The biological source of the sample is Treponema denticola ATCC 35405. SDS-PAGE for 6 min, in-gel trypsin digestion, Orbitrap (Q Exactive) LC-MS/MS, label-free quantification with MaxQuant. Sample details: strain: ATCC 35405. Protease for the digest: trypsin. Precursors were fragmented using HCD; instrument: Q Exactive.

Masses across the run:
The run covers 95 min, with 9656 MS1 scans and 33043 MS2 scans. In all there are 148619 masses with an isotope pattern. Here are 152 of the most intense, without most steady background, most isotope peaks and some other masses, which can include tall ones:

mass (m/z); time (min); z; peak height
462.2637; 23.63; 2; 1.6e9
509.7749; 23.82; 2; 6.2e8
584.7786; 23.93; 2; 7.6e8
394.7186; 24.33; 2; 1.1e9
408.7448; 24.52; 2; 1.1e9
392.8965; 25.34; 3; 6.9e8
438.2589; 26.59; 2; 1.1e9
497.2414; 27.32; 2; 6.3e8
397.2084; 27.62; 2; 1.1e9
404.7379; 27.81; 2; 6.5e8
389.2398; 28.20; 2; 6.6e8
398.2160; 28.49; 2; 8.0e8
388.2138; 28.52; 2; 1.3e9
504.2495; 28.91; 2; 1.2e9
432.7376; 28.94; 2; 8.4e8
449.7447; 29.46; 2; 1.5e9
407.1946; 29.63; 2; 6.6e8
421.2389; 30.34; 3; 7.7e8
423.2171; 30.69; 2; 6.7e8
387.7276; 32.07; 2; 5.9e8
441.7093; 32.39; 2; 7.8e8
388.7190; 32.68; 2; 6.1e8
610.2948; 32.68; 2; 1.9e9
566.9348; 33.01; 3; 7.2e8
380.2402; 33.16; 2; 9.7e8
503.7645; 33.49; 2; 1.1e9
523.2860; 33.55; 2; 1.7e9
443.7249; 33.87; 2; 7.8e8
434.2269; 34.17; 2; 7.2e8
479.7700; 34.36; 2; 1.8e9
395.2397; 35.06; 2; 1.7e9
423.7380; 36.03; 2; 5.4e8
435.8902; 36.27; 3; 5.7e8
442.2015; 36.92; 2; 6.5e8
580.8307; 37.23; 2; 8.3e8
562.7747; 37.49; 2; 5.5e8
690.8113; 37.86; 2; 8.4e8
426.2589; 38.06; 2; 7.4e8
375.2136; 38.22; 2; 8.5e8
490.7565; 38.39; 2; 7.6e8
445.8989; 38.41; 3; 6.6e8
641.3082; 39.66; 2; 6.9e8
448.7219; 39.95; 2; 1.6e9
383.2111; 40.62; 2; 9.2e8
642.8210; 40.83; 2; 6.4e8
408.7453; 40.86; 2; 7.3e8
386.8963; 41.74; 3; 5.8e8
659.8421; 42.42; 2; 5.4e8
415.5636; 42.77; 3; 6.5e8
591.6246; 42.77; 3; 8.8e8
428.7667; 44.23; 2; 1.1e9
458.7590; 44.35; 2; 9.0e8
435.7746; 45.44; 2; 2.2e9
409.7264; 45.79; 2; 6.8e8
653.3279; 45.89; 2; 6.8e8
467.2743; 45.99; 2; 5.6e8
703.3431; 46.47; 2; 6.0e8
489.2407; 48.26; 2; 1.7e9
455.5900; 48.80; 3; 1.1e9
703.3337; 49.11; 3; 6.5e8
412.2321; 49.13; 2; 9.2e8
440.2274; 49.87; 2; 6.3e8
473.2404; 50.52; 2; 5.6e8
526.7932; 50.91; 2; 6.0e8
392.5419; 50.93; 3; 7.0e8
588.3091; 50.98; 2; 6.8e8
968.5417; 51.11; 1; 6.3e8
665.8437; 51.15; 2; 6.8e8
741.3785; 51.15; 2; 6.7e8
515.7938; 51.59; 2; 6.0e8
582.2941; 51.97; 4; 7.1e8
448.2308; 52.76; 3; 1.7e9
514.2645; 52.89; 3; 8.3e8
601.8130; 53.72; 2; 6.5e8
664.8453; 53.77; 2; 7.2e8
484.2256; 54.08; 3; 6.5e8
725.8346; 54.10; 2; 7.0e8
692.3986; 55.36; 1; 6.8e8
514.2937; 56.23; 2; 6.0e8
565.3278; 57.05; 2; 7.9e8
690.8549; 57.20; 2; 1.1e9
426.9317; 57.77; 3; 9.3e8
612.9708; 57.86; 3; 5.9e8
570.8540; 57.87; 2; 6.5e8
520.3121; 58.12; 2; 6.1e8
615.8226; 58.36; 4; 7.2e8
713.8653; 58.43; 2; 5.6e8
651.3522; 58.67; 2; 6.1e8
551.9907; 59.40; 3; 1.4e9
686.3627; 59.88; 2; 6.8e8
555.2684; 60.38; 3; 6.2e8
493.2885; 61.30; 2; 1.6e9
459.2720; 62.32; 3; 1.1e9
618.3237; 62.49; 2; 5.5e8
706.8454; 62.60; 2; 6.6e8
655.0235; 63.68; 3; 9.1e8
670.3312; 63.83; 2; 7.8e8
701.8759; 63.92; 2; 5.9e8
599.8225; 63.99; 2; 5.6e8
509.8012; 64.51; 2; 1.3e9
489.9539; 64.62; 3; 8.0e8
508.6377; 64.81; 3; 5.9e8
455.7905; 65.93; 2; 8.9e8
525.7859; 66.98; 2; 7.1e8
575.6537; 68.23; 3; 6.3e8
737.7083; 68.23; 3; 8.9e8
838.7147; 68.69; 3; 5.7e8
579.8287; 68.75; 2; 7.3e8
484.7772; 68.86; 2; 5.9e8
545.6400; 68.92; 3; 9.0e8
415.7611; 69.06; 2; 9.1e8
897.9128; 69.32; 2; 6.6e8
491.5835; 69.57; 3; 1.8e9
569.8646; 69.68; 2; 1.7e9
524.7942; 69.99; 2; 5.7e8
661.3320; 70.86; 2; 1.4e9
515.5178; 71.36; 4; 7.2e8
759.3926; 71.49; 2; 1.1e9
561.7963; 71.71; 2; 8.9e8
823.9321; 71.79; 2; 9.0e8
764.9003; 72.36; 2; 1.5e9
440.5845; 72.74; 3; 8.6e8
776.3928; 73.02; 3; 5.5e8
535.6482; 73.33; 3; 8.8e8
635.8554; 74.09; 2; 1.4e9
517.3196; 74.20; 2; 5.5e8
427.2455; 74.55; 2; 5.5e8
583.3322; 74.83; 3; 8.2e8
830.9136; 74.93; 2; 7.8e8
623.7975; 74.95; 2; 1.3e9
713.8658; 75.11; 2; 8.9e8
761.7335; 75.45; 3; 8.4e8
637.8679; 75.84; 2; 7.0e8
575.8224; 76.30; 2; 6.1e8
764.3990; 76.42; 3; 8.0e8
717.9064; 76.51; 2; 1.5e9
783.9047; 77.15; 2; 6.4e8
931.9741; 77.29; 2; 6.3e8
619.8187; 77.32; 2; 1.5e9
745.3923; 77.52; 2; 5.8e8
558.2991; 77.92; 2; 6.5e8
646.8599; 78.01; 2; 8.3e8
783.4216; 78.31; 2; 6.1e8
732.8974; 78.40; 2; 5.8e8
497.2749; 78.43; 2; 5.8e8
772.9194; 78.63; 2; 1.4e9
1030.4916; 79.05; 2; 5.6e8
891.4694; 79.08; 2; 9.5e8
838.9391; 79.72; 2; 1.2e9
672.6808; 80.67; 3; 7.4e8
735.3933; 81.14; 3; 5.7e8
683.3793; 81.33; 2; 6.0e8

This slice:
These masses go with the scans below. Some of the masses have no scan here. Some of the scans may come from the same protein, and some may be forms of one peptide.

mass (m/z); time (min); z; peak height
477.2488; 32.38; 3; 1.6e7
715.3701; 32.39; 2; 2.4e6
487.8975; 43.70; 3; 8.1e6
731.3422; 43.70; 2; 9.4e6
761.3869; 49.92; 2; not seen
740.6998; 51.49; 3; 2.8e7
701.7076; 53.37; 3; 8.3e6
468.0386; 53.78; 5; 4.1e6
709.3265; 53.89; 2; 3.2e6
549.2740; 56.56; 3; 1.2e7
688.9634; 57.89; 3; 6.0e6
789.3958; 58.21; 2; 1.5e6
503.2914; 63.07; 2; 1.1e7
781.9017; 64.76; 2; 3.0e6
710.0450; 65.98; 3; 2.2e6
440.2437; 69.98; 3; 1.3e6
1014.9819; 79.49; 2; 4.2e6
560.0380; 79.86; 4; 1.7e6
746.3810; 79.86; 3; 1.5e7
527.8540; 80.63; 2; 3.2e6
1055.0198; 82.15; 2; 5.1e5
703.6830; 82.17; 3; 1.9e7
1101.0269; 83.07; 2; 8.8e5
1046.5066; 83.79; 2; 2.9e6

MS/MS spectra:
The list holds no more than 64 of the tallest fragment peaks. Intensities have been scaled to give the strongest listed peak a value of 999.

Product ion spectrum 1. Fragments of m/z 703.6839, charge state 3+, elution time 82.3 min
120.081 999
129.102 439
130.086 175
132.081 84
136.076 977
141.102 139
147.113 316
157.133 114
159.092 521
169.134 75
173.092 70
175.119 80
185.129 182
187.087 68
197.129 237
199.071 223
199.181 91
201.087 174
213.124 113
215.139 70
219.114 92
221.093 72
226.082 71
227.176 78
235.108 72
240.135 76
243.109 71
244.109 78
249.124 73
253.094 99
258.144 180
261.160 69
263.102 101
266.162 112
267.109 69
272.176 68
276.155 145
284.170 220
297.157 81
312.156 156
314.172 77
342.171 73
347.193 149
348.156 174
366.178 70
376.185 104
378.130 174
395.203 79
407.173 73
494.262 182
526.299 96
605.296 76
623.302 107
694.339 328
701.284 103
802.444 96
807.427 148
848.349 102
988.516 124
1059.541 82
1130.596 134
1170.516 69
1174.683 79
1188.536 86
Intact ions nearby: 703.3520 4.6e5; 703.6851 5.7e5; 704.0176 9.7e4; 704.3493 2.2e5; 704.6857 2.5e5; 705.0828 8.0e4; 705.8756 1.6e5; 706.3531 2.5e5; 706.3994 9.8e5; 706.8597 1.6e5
Annotated peaks:
147.113,y1
284.170,y2
526.299,y4
802.444,y6
988.516,y8
1059.541,y9
1130.596,y10
243.109,b2
342.171,b3
129.102,y1-H2O
130.086,y1-NH3
266.162,y2-H2O
395.203,y3-H2O
226.082,b2-NH3
701.284,b6-H2O
848.349,b7-H2O
376.185,internal DFI
378.130,internal FDD
120.081,imm(F)
136.076,imm(Y)
Hits: {"QNVFDDFIAAGEYLIEHK": "99%"}
Looks chimeric with: YGWVLHDTSELIAEFAEK [z=3] - b2 221.093, y2 276.155, y3 347.193, b3 407.173, y4 494.262, y5 623.302, y6 694.339, y7 807.427, b10 1188.536

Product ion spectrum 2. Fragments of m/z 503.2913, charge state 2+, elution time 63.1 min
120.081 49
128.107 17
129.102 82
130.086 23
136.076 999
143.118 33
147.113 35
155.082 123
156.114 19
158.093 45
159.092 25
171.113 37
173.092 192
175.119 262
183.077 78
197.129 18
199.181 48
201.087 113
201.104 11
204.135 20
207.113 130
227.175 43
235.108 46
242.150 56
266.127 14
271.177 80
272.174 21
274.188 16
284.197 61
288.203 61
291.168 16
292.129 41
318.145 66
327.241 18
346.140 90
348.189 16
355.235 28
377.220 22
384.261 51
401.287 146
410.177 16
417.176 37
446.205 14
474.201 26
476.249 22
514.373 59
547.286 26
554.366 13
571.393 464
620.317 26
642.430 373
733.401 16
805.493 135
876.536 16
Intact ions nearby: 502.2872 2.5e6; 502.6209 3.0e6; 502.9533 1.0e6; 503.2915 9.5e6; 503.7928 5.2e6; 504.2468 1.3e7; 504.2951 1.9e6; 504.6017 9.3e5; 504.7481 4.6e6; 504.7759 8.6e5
Annotated peaks:
175.119,y1
288.203,y2
401.287,y3
514.373,y4
571.393,y5
642.430,y6
805.493,y7
876.536,y8
201.087,b2
158.093,y1-NH3
271.177,y2-NH3
384.261,y3-NH3
554.366,y5-NH3
183.077,b2-H2O
346.140,b3-H2O
417.176,b4-H2O
474.201,b5-H2O
173.092,a2
143.118,internal GI-CO
171.113,internal GI
199.181,internal IL-CO
207.113,internal AY-CO
227.175,internal IL
235.108,internal AY
242.150,internal AGI
284.197,internal GIL
292.129,internal YAG
355.235,internal AGIL
136.076,imm(Y)
Hits: {"EAYAGILLR": "99%"}

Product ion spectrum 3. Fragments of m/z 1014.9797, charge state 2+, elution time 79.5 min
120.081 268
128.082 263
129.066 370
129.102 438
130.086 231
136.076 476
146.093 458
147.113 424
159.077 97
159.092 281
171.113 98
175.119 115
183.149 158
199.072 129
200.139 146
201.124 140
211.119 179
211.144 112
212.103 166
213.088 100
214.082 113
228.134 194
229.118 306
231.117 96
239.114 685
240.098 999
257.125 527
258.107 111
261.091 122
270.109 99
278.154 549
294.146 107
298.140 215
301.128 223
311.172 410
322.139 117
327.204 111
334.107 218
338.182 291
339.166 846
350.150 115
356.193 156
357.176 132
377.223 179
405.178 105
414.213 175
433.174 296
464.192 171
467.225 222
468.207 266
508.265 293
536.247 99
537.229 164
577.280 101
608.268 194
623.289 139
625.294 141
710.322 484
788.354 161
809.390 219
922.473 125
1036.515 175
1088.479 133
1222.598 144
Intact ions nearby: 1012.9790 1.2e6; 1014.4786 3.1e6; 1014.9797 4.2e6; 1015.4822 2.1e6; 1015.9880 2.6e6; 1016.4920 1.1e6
Annotated peaks: none
Hits: unassigned

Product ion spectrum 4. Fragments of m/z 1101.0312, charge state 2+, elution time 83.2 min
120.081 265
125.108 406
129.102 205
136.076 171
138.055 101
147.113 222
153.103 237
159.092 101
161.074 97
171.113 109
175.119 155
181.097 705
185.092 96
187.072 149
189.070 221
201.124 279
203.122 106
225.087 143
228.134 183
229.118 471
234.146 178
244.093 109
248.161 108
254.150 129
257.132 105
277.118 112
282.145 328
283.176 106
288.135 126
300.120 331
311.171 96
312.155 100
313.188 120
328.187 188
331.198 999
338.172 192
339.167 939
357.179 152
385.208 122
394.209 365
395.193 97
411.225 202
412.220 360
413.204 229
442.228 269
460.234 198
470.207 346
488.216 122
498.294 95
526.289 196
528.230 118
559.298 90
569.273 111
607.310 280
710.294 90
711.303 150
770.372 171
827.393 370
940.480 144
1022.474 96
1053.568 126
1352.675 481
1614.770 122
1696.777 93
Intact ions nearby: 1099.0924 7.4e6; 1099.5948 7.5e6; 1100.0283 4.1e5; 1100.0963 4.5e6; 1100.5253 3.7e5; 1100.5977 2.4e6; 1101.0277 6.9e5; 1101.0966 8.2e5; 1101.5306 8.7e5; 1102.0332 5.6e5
Annotated peaks:
147.113,y1
234.146,y2
331.198,y3
607.310,y5
770.372,y6
827.393,y7
940.480,y8
1053.568,y9
1352.675,y12
1614.770,y14
187.072,b2
357.179,b4
488.216,b5
129.102,y1-H2O
313.188,y3-H2O
442.228,y4-H2O
282.145,b3-H2O
339.167,b4-H2O
470.207,b5-H2O
569.273,b6-H2O
161.074,internal GM-CO
171.113,internal GL
185.092,internal PS
189.070,internal GM
201.124,internal DL-CO
228.134,internal GLG
229.118,internal DL
277.118,internal FE
300.120,internal DPS
413.204,internal PSDL
526.289,internal PSDLL
120.081,imm(F)
136.076,imm(Y)
Hits: {"EGLGMVFDPSDLLGYFEPSK": "99%"}

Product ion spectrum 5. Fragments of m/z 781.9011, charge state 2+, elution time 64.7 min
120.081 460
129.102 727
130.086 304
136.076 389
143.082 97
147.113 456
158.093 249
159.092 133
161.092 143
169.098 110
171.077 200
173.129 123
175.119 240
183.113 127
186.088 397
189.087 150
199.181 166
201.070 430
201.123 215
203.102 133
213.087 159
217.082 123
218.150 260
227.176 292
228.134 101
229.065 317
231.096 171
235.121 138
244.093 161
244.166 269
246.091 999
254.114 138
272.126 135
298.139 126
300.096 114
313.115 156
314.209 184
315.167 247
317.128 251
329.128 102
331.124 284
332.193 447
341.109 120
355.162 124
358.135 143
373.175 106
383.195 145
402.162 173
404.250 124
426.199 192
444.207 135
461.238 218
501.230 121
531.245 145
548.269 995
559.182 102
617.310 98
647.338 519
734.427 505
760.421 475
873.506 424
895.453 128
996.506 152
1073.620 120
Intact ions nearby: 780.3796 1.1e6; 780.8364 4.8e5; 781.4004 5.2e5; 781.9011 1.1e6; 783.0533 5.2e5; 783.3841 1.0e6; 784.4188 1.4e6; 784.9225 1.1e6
Annotated peaks:
147.113,y1
218.150,y2
332.193,y3
461.238,y4
548.269,y5
647.338,y6
760.421,y7
873.506,y8
1073.620,y10
246.091,b2
317.128,b3
129.102,y1-H2O
130.086,y1-NH3
201.123,y2-NH3
315.167,y3-NH3
444.207,y4-NH3
531.245,y5-NH3
229.065,b2-NH3
559.182,b6-NH3
158.093,internal NA-CO
186.088,internal NA
189.087,internal SE-CO
199.181,internal II-CO
217.082,internal SE
227.176,internal II
244.093,internal EN
313.115,internal SEN-H2O
314.209,internal SII
331.124,internal SEN
358.135,internal NAGD
373.175,internal GDSI
402.162,internal SENA
Hits: {"MNAGDSIILVSENAK as its M+1 isotope": "99%"}

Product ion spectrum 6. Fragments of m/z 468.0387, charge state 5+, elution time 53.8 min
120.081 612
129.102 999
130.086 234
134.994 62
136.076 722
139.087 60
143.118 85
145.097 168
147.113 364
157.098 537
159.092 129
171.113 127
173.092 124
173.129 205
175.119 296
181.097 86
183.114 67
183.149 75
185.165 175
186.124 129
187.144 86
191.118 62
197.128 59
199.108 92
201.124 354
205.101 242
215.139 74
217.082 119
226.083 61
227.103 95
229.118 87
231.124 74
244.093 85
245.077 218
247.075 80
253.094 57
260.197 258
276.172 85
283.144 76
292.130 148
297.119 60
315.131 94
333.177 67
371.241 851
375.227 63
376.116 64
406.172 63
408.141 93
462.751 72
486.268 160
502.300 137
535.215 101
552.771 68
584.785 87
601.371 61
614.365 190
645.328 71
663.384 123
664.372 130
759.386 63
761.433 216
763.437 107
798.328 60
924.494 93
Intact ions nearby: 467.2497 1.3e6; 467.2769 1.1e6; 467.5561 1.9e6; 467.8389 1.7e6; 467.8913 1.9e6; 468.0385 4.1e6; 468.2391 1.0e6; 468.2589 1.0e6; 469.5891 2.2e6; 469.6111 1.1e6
Annotated peaks:
147.113,y1
260.197,y2
375.227,y3
552.771,y9²⁺
645.328,y11²⁺
759.386,y13²⁺
292.130,b2
406.172,b3
535.215,b4
129.102,y1-H2O
130.086,y1-NH3
297.119,internal NEA-H2O
315.131,internal NEA
120.081,imm(F)
136.076,imm(Y)
Hits: {"YQNEAVIDIGKHDSDFKDLK as its M+1 isotope": "90%"}

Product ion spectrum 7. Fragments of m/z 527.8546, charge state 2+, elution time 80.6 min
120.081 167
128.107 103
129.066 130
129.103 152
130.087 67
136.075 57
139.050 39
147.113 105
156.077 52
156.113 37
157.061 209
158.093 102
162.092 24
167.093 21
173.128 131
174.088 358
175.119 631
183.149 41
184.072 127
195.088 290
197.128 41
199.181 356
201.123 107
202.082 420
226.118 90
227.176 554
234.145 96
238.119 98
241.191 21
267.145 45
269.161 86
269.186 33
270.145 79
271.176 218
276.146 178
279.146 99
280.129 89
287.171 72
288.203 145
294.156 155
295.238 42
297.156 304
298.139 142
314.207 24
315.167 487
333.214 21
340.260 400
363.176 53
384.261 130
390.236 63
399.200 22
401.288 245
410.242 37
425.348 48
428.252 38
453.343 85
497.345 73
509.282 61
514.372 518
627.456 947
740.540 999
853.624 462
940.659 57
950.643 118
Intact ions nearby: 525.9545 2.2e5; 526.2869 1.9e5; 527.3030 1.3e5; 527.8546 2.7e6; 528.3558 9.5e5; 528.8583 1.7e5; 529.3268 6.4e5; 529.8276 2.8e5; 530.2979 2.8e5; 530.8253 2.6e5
Annotated peaks:
175.119,y1
288.203,y2
401.288,y3
514.372,y4
627.456,y5
740.540,y6
853.624,y7
940.659,y8
202.082,b2
315.167,b3
428.252,b4
158.093,y1-NH3
271.176,y2-NH3
384.261,y3-NH3
497.345,y4-NH3
184.072,b2-H2O
297.156,b3-H2O
298.139,b3-NH3
410.242,b4-H2O
174.088,a2
287.171,a3
173.128,internal SL-CO
199.181,internal LL-CO
201.123,internal SL
227.176,internal LL
314.207,internal SLL
340.260,internal LLL
453.343,internal LLLL
Hits: {"NSLLLLLLR": "99%"}

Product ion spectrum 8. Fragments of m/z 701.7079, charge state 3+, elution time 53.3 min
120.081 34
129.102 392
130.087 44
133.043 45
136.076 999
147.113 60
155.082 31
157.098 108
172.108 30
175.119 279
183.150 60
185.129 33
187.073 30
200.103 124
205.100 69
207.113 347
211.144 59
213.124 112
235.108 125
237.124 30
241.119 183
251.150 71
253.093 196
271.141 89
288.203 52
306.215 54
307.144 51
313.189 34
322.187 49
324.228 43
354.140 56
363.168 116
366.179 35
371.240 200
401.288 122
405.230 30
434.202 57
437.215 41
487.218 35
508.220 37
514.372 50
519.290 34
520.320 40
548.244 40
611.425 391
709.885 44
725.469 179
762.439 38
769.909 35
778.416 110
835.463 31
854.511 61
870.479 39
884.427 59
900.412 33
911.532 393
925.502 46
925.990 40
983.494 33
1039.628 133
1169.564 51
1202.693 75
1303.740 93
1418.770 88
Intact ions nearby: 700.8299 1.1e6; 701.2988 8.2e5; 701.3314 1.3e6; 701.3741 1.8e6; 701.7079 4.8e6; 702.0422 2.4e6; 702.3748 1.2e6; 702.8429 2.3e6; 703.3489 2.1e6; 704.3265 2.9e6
Annotated peaks:
175.119,y1
288.203,y2
401.288,y3
514.372,y4
611.425,y5
306.215,y5²⁺
725.469,y6
854.511,y7
911.532,y8
1039.628,y9
520.320,y9²⁺
1202.693,y10
1303.740,y11
1418.770,y12
709.885,y12²⁺
778.416,y13²⁺
870.479,y15²⁺
235.108,b2
363.168,b3
434.202,b4
769.909,y13-NH3²⁺
925.502,y16-H2O²⁺
925.990,y16-NH3²⁺
207.113,a2
172.108,internal AQ-CO
183.150,internal PI-CO
185.129,internal AL
187.073,internal GE
200.103,internal AQ
211.144,internal PI
251.150,internal LH
253.093,internal HD
271.141,internal AQA
313.189,internal QAL
322.187,internal ALH
324.228,internal PIL
354.140,internal HDT
366.179,internal LHD
437.215,internal ALHD
136.076,imm(Y)
Hits: {"YAQALHDTYKGENPILIR as its M+1 isotope": "99%"}

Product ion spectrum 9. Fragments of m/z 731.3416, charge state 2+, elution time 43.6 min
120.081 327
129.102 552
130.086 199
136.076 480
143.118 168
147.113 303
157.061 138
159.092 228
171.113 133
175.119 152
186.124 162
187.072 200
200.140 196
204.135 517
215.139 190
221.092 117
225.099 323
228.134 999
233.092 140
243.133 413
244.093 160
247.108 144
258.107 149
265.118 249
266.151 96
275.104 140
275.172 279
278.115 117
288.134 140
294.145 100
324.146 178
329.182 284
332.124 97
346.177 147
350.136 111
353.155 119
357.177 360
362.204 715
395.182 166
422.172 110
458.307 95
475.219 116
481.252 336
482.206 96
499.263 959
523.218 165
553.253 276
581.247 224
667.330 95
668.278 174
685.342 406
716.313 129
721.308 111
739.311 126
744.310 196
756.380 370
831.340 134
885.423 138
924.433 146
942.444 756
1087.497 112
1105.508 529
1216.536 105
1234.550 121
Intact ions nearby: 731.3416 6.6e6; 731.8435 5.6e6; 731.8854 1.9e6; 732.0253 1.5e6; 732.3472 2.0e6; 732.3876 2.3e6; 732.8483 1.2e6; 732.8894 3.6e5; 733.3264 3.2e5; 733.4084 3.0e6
Annotated peaks:
147.113,y1
204.135,y2
275.172,y3
362.204,y4
499.263,y5
685.342,y6
756.380,y7
885.423,y8
942.444,y9
1105.508,y10
553.253,y10²⁺
1234.550,y11
228.134,b3
357.177,b4
129.102,y1-H2O
130.086,y1-NH3
186.124,y2-H2O
481.252,y5-H2O
667.330,y6-H2O
924.433,y9-H2O
1087.497,y10-H2O
1216.536,y11-H2O
200.140,a3
329.182,a4
143.118,internal GL-CO
171.113,internal GL
187.072,internal GE
215.139,internal LE-CO
221.092,internal YG
225.099,internal HS
243.133,internal LE
258.107,internal GEA
324.146,internal WH
332.124,internal EYG-H2O
350.136,internal EYG
353.155,internal HSAG
395.182,internal AWH
136.076,imm(Y)
159.092,imm(W)
Hits: {"GGLEYGEAWHSAGK": "99%"}

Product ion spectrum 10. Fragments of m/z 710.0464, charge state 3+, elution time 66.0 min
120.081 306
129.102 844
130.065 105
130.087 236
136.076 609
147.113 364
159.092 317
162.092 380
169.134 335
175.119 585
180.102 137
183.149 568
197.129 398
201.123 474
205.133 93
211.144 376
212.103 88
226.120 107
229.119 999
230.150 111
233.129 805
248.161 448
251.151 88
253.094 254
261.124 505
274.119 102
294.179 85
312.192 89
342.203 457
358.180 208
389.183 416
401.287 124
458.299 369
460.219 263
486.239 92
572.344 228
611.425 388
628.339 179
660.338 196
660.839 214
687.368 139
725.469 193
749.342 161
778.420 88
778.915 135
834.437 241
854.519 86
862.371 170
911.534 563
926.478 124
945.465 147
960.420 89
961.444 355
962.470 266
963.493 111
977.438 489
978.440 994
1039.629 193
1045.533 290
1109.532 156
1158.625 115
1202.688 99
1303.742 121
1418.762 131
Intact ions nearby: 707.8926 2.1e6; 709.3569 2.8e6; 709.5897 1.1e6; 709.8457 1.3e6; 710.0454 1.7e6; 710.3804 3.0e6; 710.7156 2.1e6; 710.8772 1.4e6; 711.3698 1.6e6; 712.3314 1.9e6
Annotated peaks:
175.119,y1
401.287,y3
611.425,y5
725.469,y6
854.519,y7
911.534,y8
1039.629,y9
1202.688,y10
1303.742,y11
1418.762,y12
778.420,y13²⁺
261.124,b2
389.183,b3
460.219,b4
162.092,a1
233.129,a2
136.076,imm(Y)
778.915,y13²⁺+i
Hits: {"[Delta:H(2)C(2)]-YAQALHDTYKGENPILIR": "90%"}

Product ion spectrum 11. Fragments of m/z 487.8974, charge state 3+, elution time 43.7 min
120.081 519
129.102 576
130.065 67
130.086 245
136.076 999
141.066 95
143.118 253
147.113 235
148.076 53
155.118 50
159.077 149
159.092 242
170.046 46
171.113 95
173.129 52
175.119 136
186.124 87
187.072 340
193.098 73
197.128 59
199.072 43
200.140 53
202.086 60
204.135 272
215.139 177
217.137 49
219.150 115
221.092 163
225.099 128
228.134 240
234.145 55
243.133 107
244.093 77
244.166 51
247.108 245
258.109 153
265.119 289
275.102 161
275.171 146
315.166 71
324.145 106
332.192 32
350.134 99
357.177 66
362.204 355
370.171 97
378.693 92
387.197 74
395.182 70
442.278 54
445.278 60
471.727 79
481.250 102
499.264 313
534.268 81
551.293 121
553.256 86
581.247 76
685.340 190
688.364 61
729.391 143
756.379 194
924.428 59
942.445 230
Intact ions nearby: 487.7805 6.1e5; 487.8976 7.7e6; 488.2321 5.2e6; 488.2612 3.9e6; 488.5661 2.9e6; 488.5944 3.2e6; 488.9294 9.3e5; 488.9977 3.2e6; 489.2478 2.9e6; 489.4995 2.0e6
The same neutral mass as scan 9, at another charge and at about the same time. Recurring here: that scan's y2, y3, y4, y5, y6, y7, y9 and y10²⁺.
Annotated peaks:
147.113,y1
204.135,y2
275.171,y3
362.204,y4
499.264,y5
685.340,y6
756.379,y7
378.693,y7²⁺
942.445,y9
471.727,y9²⁺
553.256,y10²⁺
228.134,b3
357.177,b4
129.102,y1-H2O
130.086,y1-NH3
186.124,y2-H2O
481.250,y5-H2O
924.428,y9-H2O
200.140,a3
141.066,internal SA-H2O
143.118,internal GL-CO
159.077,internal SA
171.113,internal GL
187.072,internal GE
193.098,internal YG-CO
215.139,internal LE-CO
221.092,internal YG
225.099,internal HS
243.133,internal LE
258.109,internal GEA
324.145,internal WH
350.134,internal EYG
395.182,internal AWH
136.076,imm(Y)
159.092,imm(W)
Hits: {"GGLEYGEAWHSAGK": "99%"}

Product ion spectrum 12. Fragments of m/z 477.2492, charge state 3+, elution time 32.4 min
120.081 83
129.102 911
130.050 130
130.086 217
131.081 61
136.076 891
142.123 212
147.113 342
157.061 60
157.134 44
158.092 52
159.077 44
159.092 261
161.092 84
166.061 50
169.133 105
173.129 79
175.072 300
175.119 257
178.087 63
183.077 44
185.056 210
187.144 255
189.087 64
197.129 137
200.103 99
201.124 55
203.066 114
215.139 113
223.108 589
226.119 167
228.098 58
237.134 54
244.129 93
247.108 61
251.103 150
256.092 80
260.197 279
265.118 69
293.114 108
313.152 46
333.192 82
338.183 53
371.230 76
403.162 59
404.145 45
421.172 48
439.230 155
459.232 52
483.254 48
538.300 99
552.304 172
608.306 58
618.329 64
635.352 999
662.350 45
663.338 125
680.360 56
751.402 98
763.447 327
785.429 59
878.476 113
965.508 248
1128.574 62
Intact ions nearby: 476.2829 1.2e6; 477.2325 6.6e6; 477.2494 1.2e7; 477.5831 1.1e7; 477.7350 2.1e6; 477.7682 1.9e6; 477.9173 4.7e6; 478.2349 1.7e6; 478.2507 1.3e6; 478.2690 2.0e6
Annotated peaks:
175.119,y1
338.183,y2
439.230,y3
538.300,y4
635.352,y5
763.447,y6
878.476,y7
965.508,y8
483.254,y8²⁺
1128.574,y9
608.306,y10²⁺
215.139,b2
158.092,y1-NH3
618.329,y5-NH3
197.129,b2-H2O
187.144,a2
136.076,imm(Y)
Hits: {"ITSYSDKPVTYR": "99%"}

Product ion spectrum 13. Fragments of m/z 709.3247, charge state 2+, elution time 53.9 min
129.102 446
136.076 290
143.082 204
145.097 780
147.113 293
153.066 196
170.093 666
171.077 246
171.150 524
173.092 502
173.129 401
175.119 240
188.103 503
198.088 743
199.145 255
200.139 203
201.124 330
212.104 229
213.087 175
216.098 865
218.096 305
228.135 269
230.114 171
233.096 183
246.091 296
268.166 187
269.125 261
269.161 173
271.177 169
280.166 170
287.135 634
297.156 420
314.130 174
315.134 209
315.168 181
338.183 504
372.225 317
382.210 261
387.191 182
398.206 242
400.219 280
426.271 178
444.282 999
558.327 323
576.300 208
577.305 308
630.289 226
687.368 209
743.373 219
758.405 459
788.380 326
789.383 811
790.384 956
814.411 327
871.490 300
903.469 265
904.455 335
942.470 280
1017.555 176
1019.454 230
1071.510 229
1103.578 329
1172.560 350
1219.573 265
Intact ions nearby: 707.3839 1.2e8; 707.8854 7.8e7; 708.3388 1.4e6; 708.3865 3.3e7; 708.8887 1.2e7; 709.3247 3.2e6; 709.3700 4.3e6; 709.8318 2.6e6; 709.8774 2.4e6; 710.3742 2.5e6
Annotated peaks:
175.119,y1
338.183,y2
630.289,y4
743.373,y5
814.411,y6
942.470,y7
1071.510,y8
1172.560,y9
246.091,b2
218.096,a2
136.076,imm(Y)
Hits: {"NMTEQALYEYR": "90%"}

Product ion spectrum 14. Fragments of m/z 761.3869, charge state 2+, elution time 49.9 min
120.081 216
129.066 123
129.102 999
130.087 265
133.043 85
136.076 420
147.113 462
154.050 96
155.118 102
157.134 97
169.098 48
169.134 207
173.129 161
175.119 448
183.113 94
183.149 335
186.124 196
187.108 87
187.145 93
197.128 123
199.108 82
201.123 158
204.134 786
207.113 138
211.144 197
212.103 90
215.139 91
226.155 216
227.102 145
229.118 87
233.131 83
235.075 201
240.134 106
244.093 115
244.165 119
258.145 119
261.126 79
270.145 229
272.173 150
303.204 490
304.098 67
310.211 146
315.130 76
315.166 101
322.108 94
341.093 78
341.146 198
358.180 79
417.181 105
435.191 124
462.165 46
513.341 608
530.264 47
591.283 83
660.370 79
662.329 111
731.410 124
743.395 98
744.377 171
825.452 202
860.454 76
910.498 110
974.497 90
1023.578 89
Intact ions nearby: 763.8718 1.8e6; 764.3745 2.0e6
Annotated peaks:
147.113,y1
204.134,y2
303.204,y3
513.341,y5
660.370,y6
731.410,y7
860.454,y8
974.497,y9
201.123,b2
435.191,b4
129.102,y1-H2O
130.087,y1-NH3
186.124,y2-H2O
187.108,y2-NH3
910.498,y9-CH4SO
1023.578,y10-CH4SO
183.113,b2-H2O
270.145,b3-H2O
417.181,b4-H2O
530.264,b5-H2O
173.129,a2
304.098,internal SSM[Oxidation]-H2O
310.211,internal PIV
315.130,internal NEA
322.108,internal SSM[Oxidation]
358.180,internal M[Oxidation]PI
462.165,internal NEAM[Oxidation]
Hits: {"LSSM[Oxidation]LNEAM[Oxidation]PIVGK": "99%"}

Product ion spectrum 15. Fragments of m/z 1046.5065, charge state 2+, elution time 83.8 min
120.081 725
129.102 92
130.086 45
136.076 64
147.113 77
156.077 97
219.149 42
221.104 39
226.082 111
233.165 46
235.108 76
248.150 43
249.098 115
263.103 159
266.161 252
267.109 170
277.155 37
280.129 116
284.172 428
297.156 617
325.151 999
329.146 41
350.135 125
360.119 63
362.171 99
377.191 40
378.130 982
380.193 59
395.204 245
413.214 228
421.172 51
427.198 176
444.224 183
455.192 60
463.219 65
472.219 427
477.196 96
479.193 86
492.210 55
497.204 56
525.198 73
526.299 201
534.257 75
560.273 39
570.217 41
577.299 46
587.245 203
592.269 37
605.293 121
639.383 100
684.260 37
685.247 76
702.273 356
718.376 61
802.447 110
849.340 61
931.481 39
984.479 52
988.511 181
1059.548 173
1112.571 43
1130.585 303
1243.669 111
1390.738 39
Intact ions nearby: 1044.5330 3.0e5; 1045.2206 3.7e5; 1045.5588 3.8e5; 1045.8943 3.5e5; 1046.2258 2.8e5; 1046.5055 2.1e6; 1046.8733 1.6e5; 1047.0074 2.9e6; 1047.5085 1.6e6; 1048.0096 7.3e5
Against scan 1, this peptide measures about 17.03 Da lighter. The peaks in common include that scan's y1, y2, y4, y6, y8, y9 and y10. Moved by the same mass: scan 1's b2 to 226.082.
Annotated peaks:
147.113,y1
284.172,y2
413.214,y3
526.299,y4
639.383,y5
802.447,y6
931.481,y7
988.511,y8
1059.548,y9
1130.585,y10
1243.669,y11
1390.738,y12
226.082,b2
325.151,b3
472.219,b4
587.245,b5
702.273,b6
849.340,b7
129.102,y1-H2O
130.086,y1-NH3
266.161,y2-H2O
395.204,y3-H2O
1112.571,y10-H2O
455.192,b4-NH3
570.217,b5-NH3
684.260,b6-H2O
685.247,b6-NH3
297.156,a3
444.224,a4
235.108,internal FD-CO
249.098,internal EH-H2O
263.103,internal FD
267.109,internal EH
277.155,internal YL
329.146,internal AAGE
350.135,internal GEY
362.171,internal VFD
378.130,internal FDD
380.193,internal IEH
421.172,internal AGEY
463.219,internal GEYL
477.196,internal VFDD
525.198,internal FDDF
120.081,imm(F)
136.076,imm(Y)
Hits: {"[Gln->pyro-Glu]-QNVFDDFIAAGEYLIEHK": "99%"}

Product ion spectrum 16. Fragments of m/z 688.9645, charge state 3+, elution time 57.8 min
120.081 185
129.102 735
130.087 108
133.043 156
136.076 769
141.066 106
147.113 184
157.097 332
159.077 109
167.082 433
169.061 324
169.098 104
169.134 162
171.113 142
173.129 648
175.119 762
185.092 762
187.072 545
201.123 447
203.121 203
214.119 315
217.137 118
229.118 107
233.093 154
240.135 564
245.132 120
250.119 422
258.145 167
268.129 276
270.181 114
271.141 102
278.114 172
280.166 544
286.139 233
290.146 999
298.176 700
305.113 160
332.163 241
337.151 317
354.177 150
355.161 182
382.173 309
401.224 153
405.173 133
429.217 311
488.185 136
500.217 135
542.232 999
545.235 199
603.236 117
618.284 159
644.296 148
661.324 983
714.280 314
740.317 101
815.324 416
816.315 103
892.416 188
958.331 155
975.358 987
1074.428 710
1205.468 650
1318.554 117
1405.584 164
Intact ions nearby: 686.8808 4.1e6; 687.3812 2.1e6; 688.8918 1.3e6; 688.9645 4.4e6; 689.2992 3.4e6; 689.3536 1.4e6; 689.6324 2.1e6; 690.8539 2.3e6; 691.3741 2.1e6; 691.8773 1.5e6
Annotated peaks:
175.119,y1
290.146,y2
405.173,y3
542.232,y4
714.280,y6
815.324,y7
975.358,y8
488.185,y8²⁺
1074.428,y9
1205.468,y10
603.236,y10²⁺
1318.554,y11
1405.584,y12
187.072,b2
286.139,b3
958.331,y8-NH3
169.061,b2-H2O
268.129,b3-H2O
382.173,b4-H2O
545.235,b5-H2O
159.077,a2
258.145,a3
129.102,internal GV-CO
157.097,internal GV
167.082,internal PS-H2O
173.129,internal SI-CO
185.092,internal PS
201.123,internal SI
214.119,internal VN
217.137,internal IM-CO
245.132,internal IM
250.119,internal NY-CO
271.141,internal GVN
278.114,internal NY
280.166,internal PSI-H2O
298.176,internal PSI
332.163,internal SIM
429.217,internal PSIM
133.043,imm(C(cam))
136.076,imm(Y)
Hits: {"EGVNYPSIMVC[Carbamidomethyl]TGDHDDR": "99%"}

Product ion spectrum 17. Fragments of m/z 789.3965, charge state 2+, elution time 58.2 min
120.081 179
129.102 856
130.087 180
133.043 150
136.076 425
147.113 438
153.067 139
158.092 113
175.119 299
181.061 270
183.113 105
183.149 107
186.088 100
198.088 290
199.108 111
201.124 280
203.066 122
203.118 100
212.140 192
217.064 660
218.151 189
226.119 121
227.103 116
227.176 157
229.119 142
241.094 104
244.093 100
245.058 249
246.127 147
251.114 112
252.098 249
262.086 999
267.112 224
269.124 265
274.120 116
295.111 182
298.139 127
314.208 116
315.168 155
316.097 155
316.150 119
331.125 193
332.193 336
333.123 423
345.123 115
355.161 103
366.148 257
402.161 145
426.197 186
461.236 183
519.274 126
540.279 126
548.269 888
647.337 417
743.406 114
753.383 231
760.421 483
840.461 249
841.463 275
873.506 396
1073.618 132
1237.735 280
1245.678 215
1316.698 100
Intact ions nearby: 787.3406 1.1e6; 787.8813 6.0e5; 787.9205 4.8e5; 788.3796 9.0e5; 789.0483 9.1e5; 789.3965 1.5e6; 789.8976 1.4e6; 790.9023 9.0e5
Annotated peaks:
147.113,y1
218.151,y2
332.193,y3
461.236,y4
548.269,y5
647.337,y6
760.421,y7
873.506,y8
1073.618,y10
1245.678,y12
1316.698,y13
262.086,b2
333.123,b3
129.102,y1-H2O
130.087,y1-NH3
201.124,y2-NH3
315.168,y3-NH3
198.088,b2-CH4SO
245.058,b2-NH3
269.124,b3-CH4SO
316.097,b3-NH3
158.092,internal NA-CO
186.088,internal NA
203.066,internal DS
227.176,internal II
244.093,internal EN
298.139,internal DSI-H2O
314.208,internal SII
316.150,internal DSI
331.125,internal SEN
402.161,internal SENA
Hits: {"M[Oxidation]NAGDSIILVSENAK": "99%"}

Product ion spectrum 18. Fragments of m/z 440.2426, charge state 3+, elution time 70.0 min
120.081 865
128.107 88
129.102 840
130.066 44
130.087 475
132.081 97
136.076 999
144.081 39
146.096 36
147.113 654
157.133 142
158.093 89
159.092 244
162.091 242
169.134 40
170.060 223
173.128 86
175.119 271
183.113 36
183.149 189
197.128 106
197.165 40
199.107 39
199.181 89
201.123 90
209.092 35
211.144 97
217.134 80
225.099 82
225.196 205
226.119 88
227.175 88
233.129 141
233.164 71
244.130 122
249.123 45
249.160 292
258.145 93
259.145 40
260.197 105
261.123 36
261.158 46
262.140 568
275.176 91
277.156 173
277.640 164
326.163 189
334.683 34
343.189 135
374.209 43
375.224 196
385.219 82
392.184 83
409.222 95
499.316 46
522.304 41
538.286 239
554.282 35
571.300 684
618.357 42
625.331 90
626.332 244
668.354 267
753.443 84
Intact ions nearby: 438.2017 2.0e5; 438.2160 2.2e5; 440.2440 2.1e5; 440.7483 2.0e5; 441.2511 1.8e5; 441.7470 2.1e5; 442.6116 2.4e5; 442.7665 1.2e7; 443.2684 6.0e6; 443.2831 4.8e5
Annotated peaks:
147.113,y1
262.140,y2
375.224,y3
538.286,y4
343.189,b2
571.300,b4
668.354,b5
334.683,b5²⁺
129.102,y1-H2O
130.087,y1-NH3
244.130,y2-H2O
326.163,b2-NH3
277.640,b4-NH3²⁺
183.149,internal PL-CO
211.144,internal PL
249.160,internal LY-CO
277.156,internal LY
374.209,internal PLY
385.219,internal RID
392.184,internal YLD
136.076,imm(Y)
159.092,imm(W)
Hits: {"WRIDPLYLDK": "99%"}

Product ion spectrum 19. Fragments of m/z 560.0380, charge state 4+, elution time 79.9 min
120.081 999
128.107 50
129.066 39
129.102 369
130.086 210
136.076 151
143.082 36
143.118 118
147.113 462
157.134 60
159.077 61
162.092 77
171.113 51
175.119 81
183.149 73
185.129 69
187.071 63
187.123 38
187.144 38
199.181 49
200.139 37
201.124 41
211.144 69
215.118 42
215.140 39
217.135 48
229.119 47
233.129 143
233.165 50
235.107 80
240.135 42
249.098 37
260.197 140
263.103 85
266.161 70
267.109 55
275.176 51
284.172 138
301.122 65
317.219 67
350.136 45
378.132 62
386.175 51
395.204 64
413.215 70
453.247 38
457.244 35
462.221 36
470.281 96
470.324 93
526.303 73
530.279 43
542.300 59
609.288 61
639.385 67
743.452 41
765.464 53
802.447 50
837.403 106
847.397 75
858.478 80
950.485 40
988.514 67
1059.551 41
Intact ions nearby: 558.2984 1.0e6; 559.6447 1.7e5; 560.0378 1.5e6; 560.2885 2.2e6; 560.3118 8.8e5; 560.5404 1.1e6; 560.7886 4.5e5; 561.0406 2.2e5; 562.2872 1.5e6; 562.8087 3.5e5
Against scan 1, this peptide measures about 128.09 Da heavier. Shared peaks include scan 1's y1, y2, y4, y6, y8 and y9.
Annotated peaks:
147.113,y1
284.172,y2
413.215,y3
526.303,y4
639.385,y5
802.447,y6
988.514,y8
1059.551,y9
530.279,y9²⁺
847.397,b7
129.102,y1-H2O
130.086,y1-NH3
266.161,y2-H2O
395.204,y3-H2O
457.244,y7-H2O²⁺
240.135,b2-NH3
120.081,b2-H2O²⁺
453.247,b4-NH3
129.066,internal AG
143.082,internal AA
157.134,internal IA-CO
159.077,internal GE-CO
185.129,internal IA
187.071,internal GE
235.107,internal FD-CO
249.098,internal EH-H2O
263.103,internal FD
267.109,internal EH
350.136,internal GEY
378.132,internal FDD
136.076,imm(Y)
Hits: {"KQNVFDDFIAAGEYLIEHK": "99%"}

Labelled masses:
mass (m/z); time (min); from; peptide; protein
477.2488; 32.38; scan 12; ITSYSDKPVTYR; TPR domain protein (Q73NB1)
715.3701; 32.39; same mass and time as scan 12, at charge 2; ITSYSDKPVTYR; TPR domain protein (Q73NB1)
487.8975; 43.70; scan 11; GGLEYGEAWHSAGK; prolyl oligopeptidase (Q73NF8)
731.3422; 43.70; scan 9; GGLEYGEAWHSAGK; prolyl oligopeptidase (Q73NF8)
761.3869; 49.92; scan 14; LSSM[Oxidation]LNEAM[Oxidation]PIVGK; TPR domain protein (Q73NB1)
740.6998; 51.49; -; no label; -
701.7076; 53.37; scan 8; YAQALHDTYKGENPILIR as its M+1 isotope; prolyl oligopeptidase (Q73NF8)
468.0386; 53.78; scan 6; YQNEAVIDIGKHDSDFKDLK as its M+1 isotope; TPR domain protein (Q73NB1)
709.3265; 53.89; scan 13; NMTEQALYEYR; TPR domain protein (Q73NB1)
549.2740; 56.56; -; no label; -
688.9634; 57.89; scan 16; EGVNYPSIMVC[Carbamidomethyl]TGDHDDR; prolyl oligopeptidase (Q73NF8)
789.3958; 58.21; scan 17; M[Oxidation]NAGDSIILVSENAK; TPR domain protein (Q73NB1)
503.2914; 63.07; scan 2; EAYAGILLR; TPR domain protein (Q73NB1)
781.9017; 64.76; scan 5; MNAGDSIILVSENAK as its M+1 isotope; TPR domain protein (Q73NB1)
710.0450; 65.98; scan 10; [Delta:H(2)C(2)]-YAQALHDTYKGENPILIR; prolyl oligopeptidase (Q73NF8)
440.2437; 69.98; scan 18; WRIDPLYLDK; TPR domain protein (Q73NB1)
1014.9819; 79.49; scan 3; no label; -
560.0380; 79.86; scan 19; KQNVFDDFIAAGEYLIEHK; prolyl oligopeptidase (Q73NF8)
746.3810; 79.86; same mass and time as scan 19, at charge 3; KQNVFDDFIAAGEYLIEHK; prolyl oligopeptidase (Q73NF8)
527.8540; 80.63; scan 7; NSLLLLLLR; TPR domain protein (Q73NB1)
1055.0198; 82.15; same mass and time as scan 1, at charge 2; QNVFDDFIAAGEYLIEHK; prolyl oligopeptidase (Q73NF8)
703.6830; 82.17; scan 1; QNVFDDFIAAGEYLIEHK; prolyl oligopeptidase (Q73NF8)
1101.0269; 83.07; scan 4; EGLGMVFDPSDLLGYFEPSK; TPR domain protein (Q73NB1)
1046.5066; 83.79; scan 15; [Gln->pyro-Glu]-QNVFDDFIAAGEYLIEHK; prolyl oligopeptidase (Q73NF8)

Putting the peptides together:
- Scans 1, 8, 9, 10, 11, 15, 16 and 19: 5 peptides of prolyl oligopeptidase (TDE_1195, Q73NF8). These scans cover residues 490-503, 507-525, 607-624 and 633-650 of its 685 residues.
- Scans 2, 4, 5, 6, 7, 12, 13, 14, 17 and 18: 9 peptides of TPR domain protein (TDE_1244, Q73NB1). These scans cover residues 333-343, 357-365, 408-417, 458-469, 530-543, 548-567, 581-600, 619-633 and 647-655 of its 658 residues.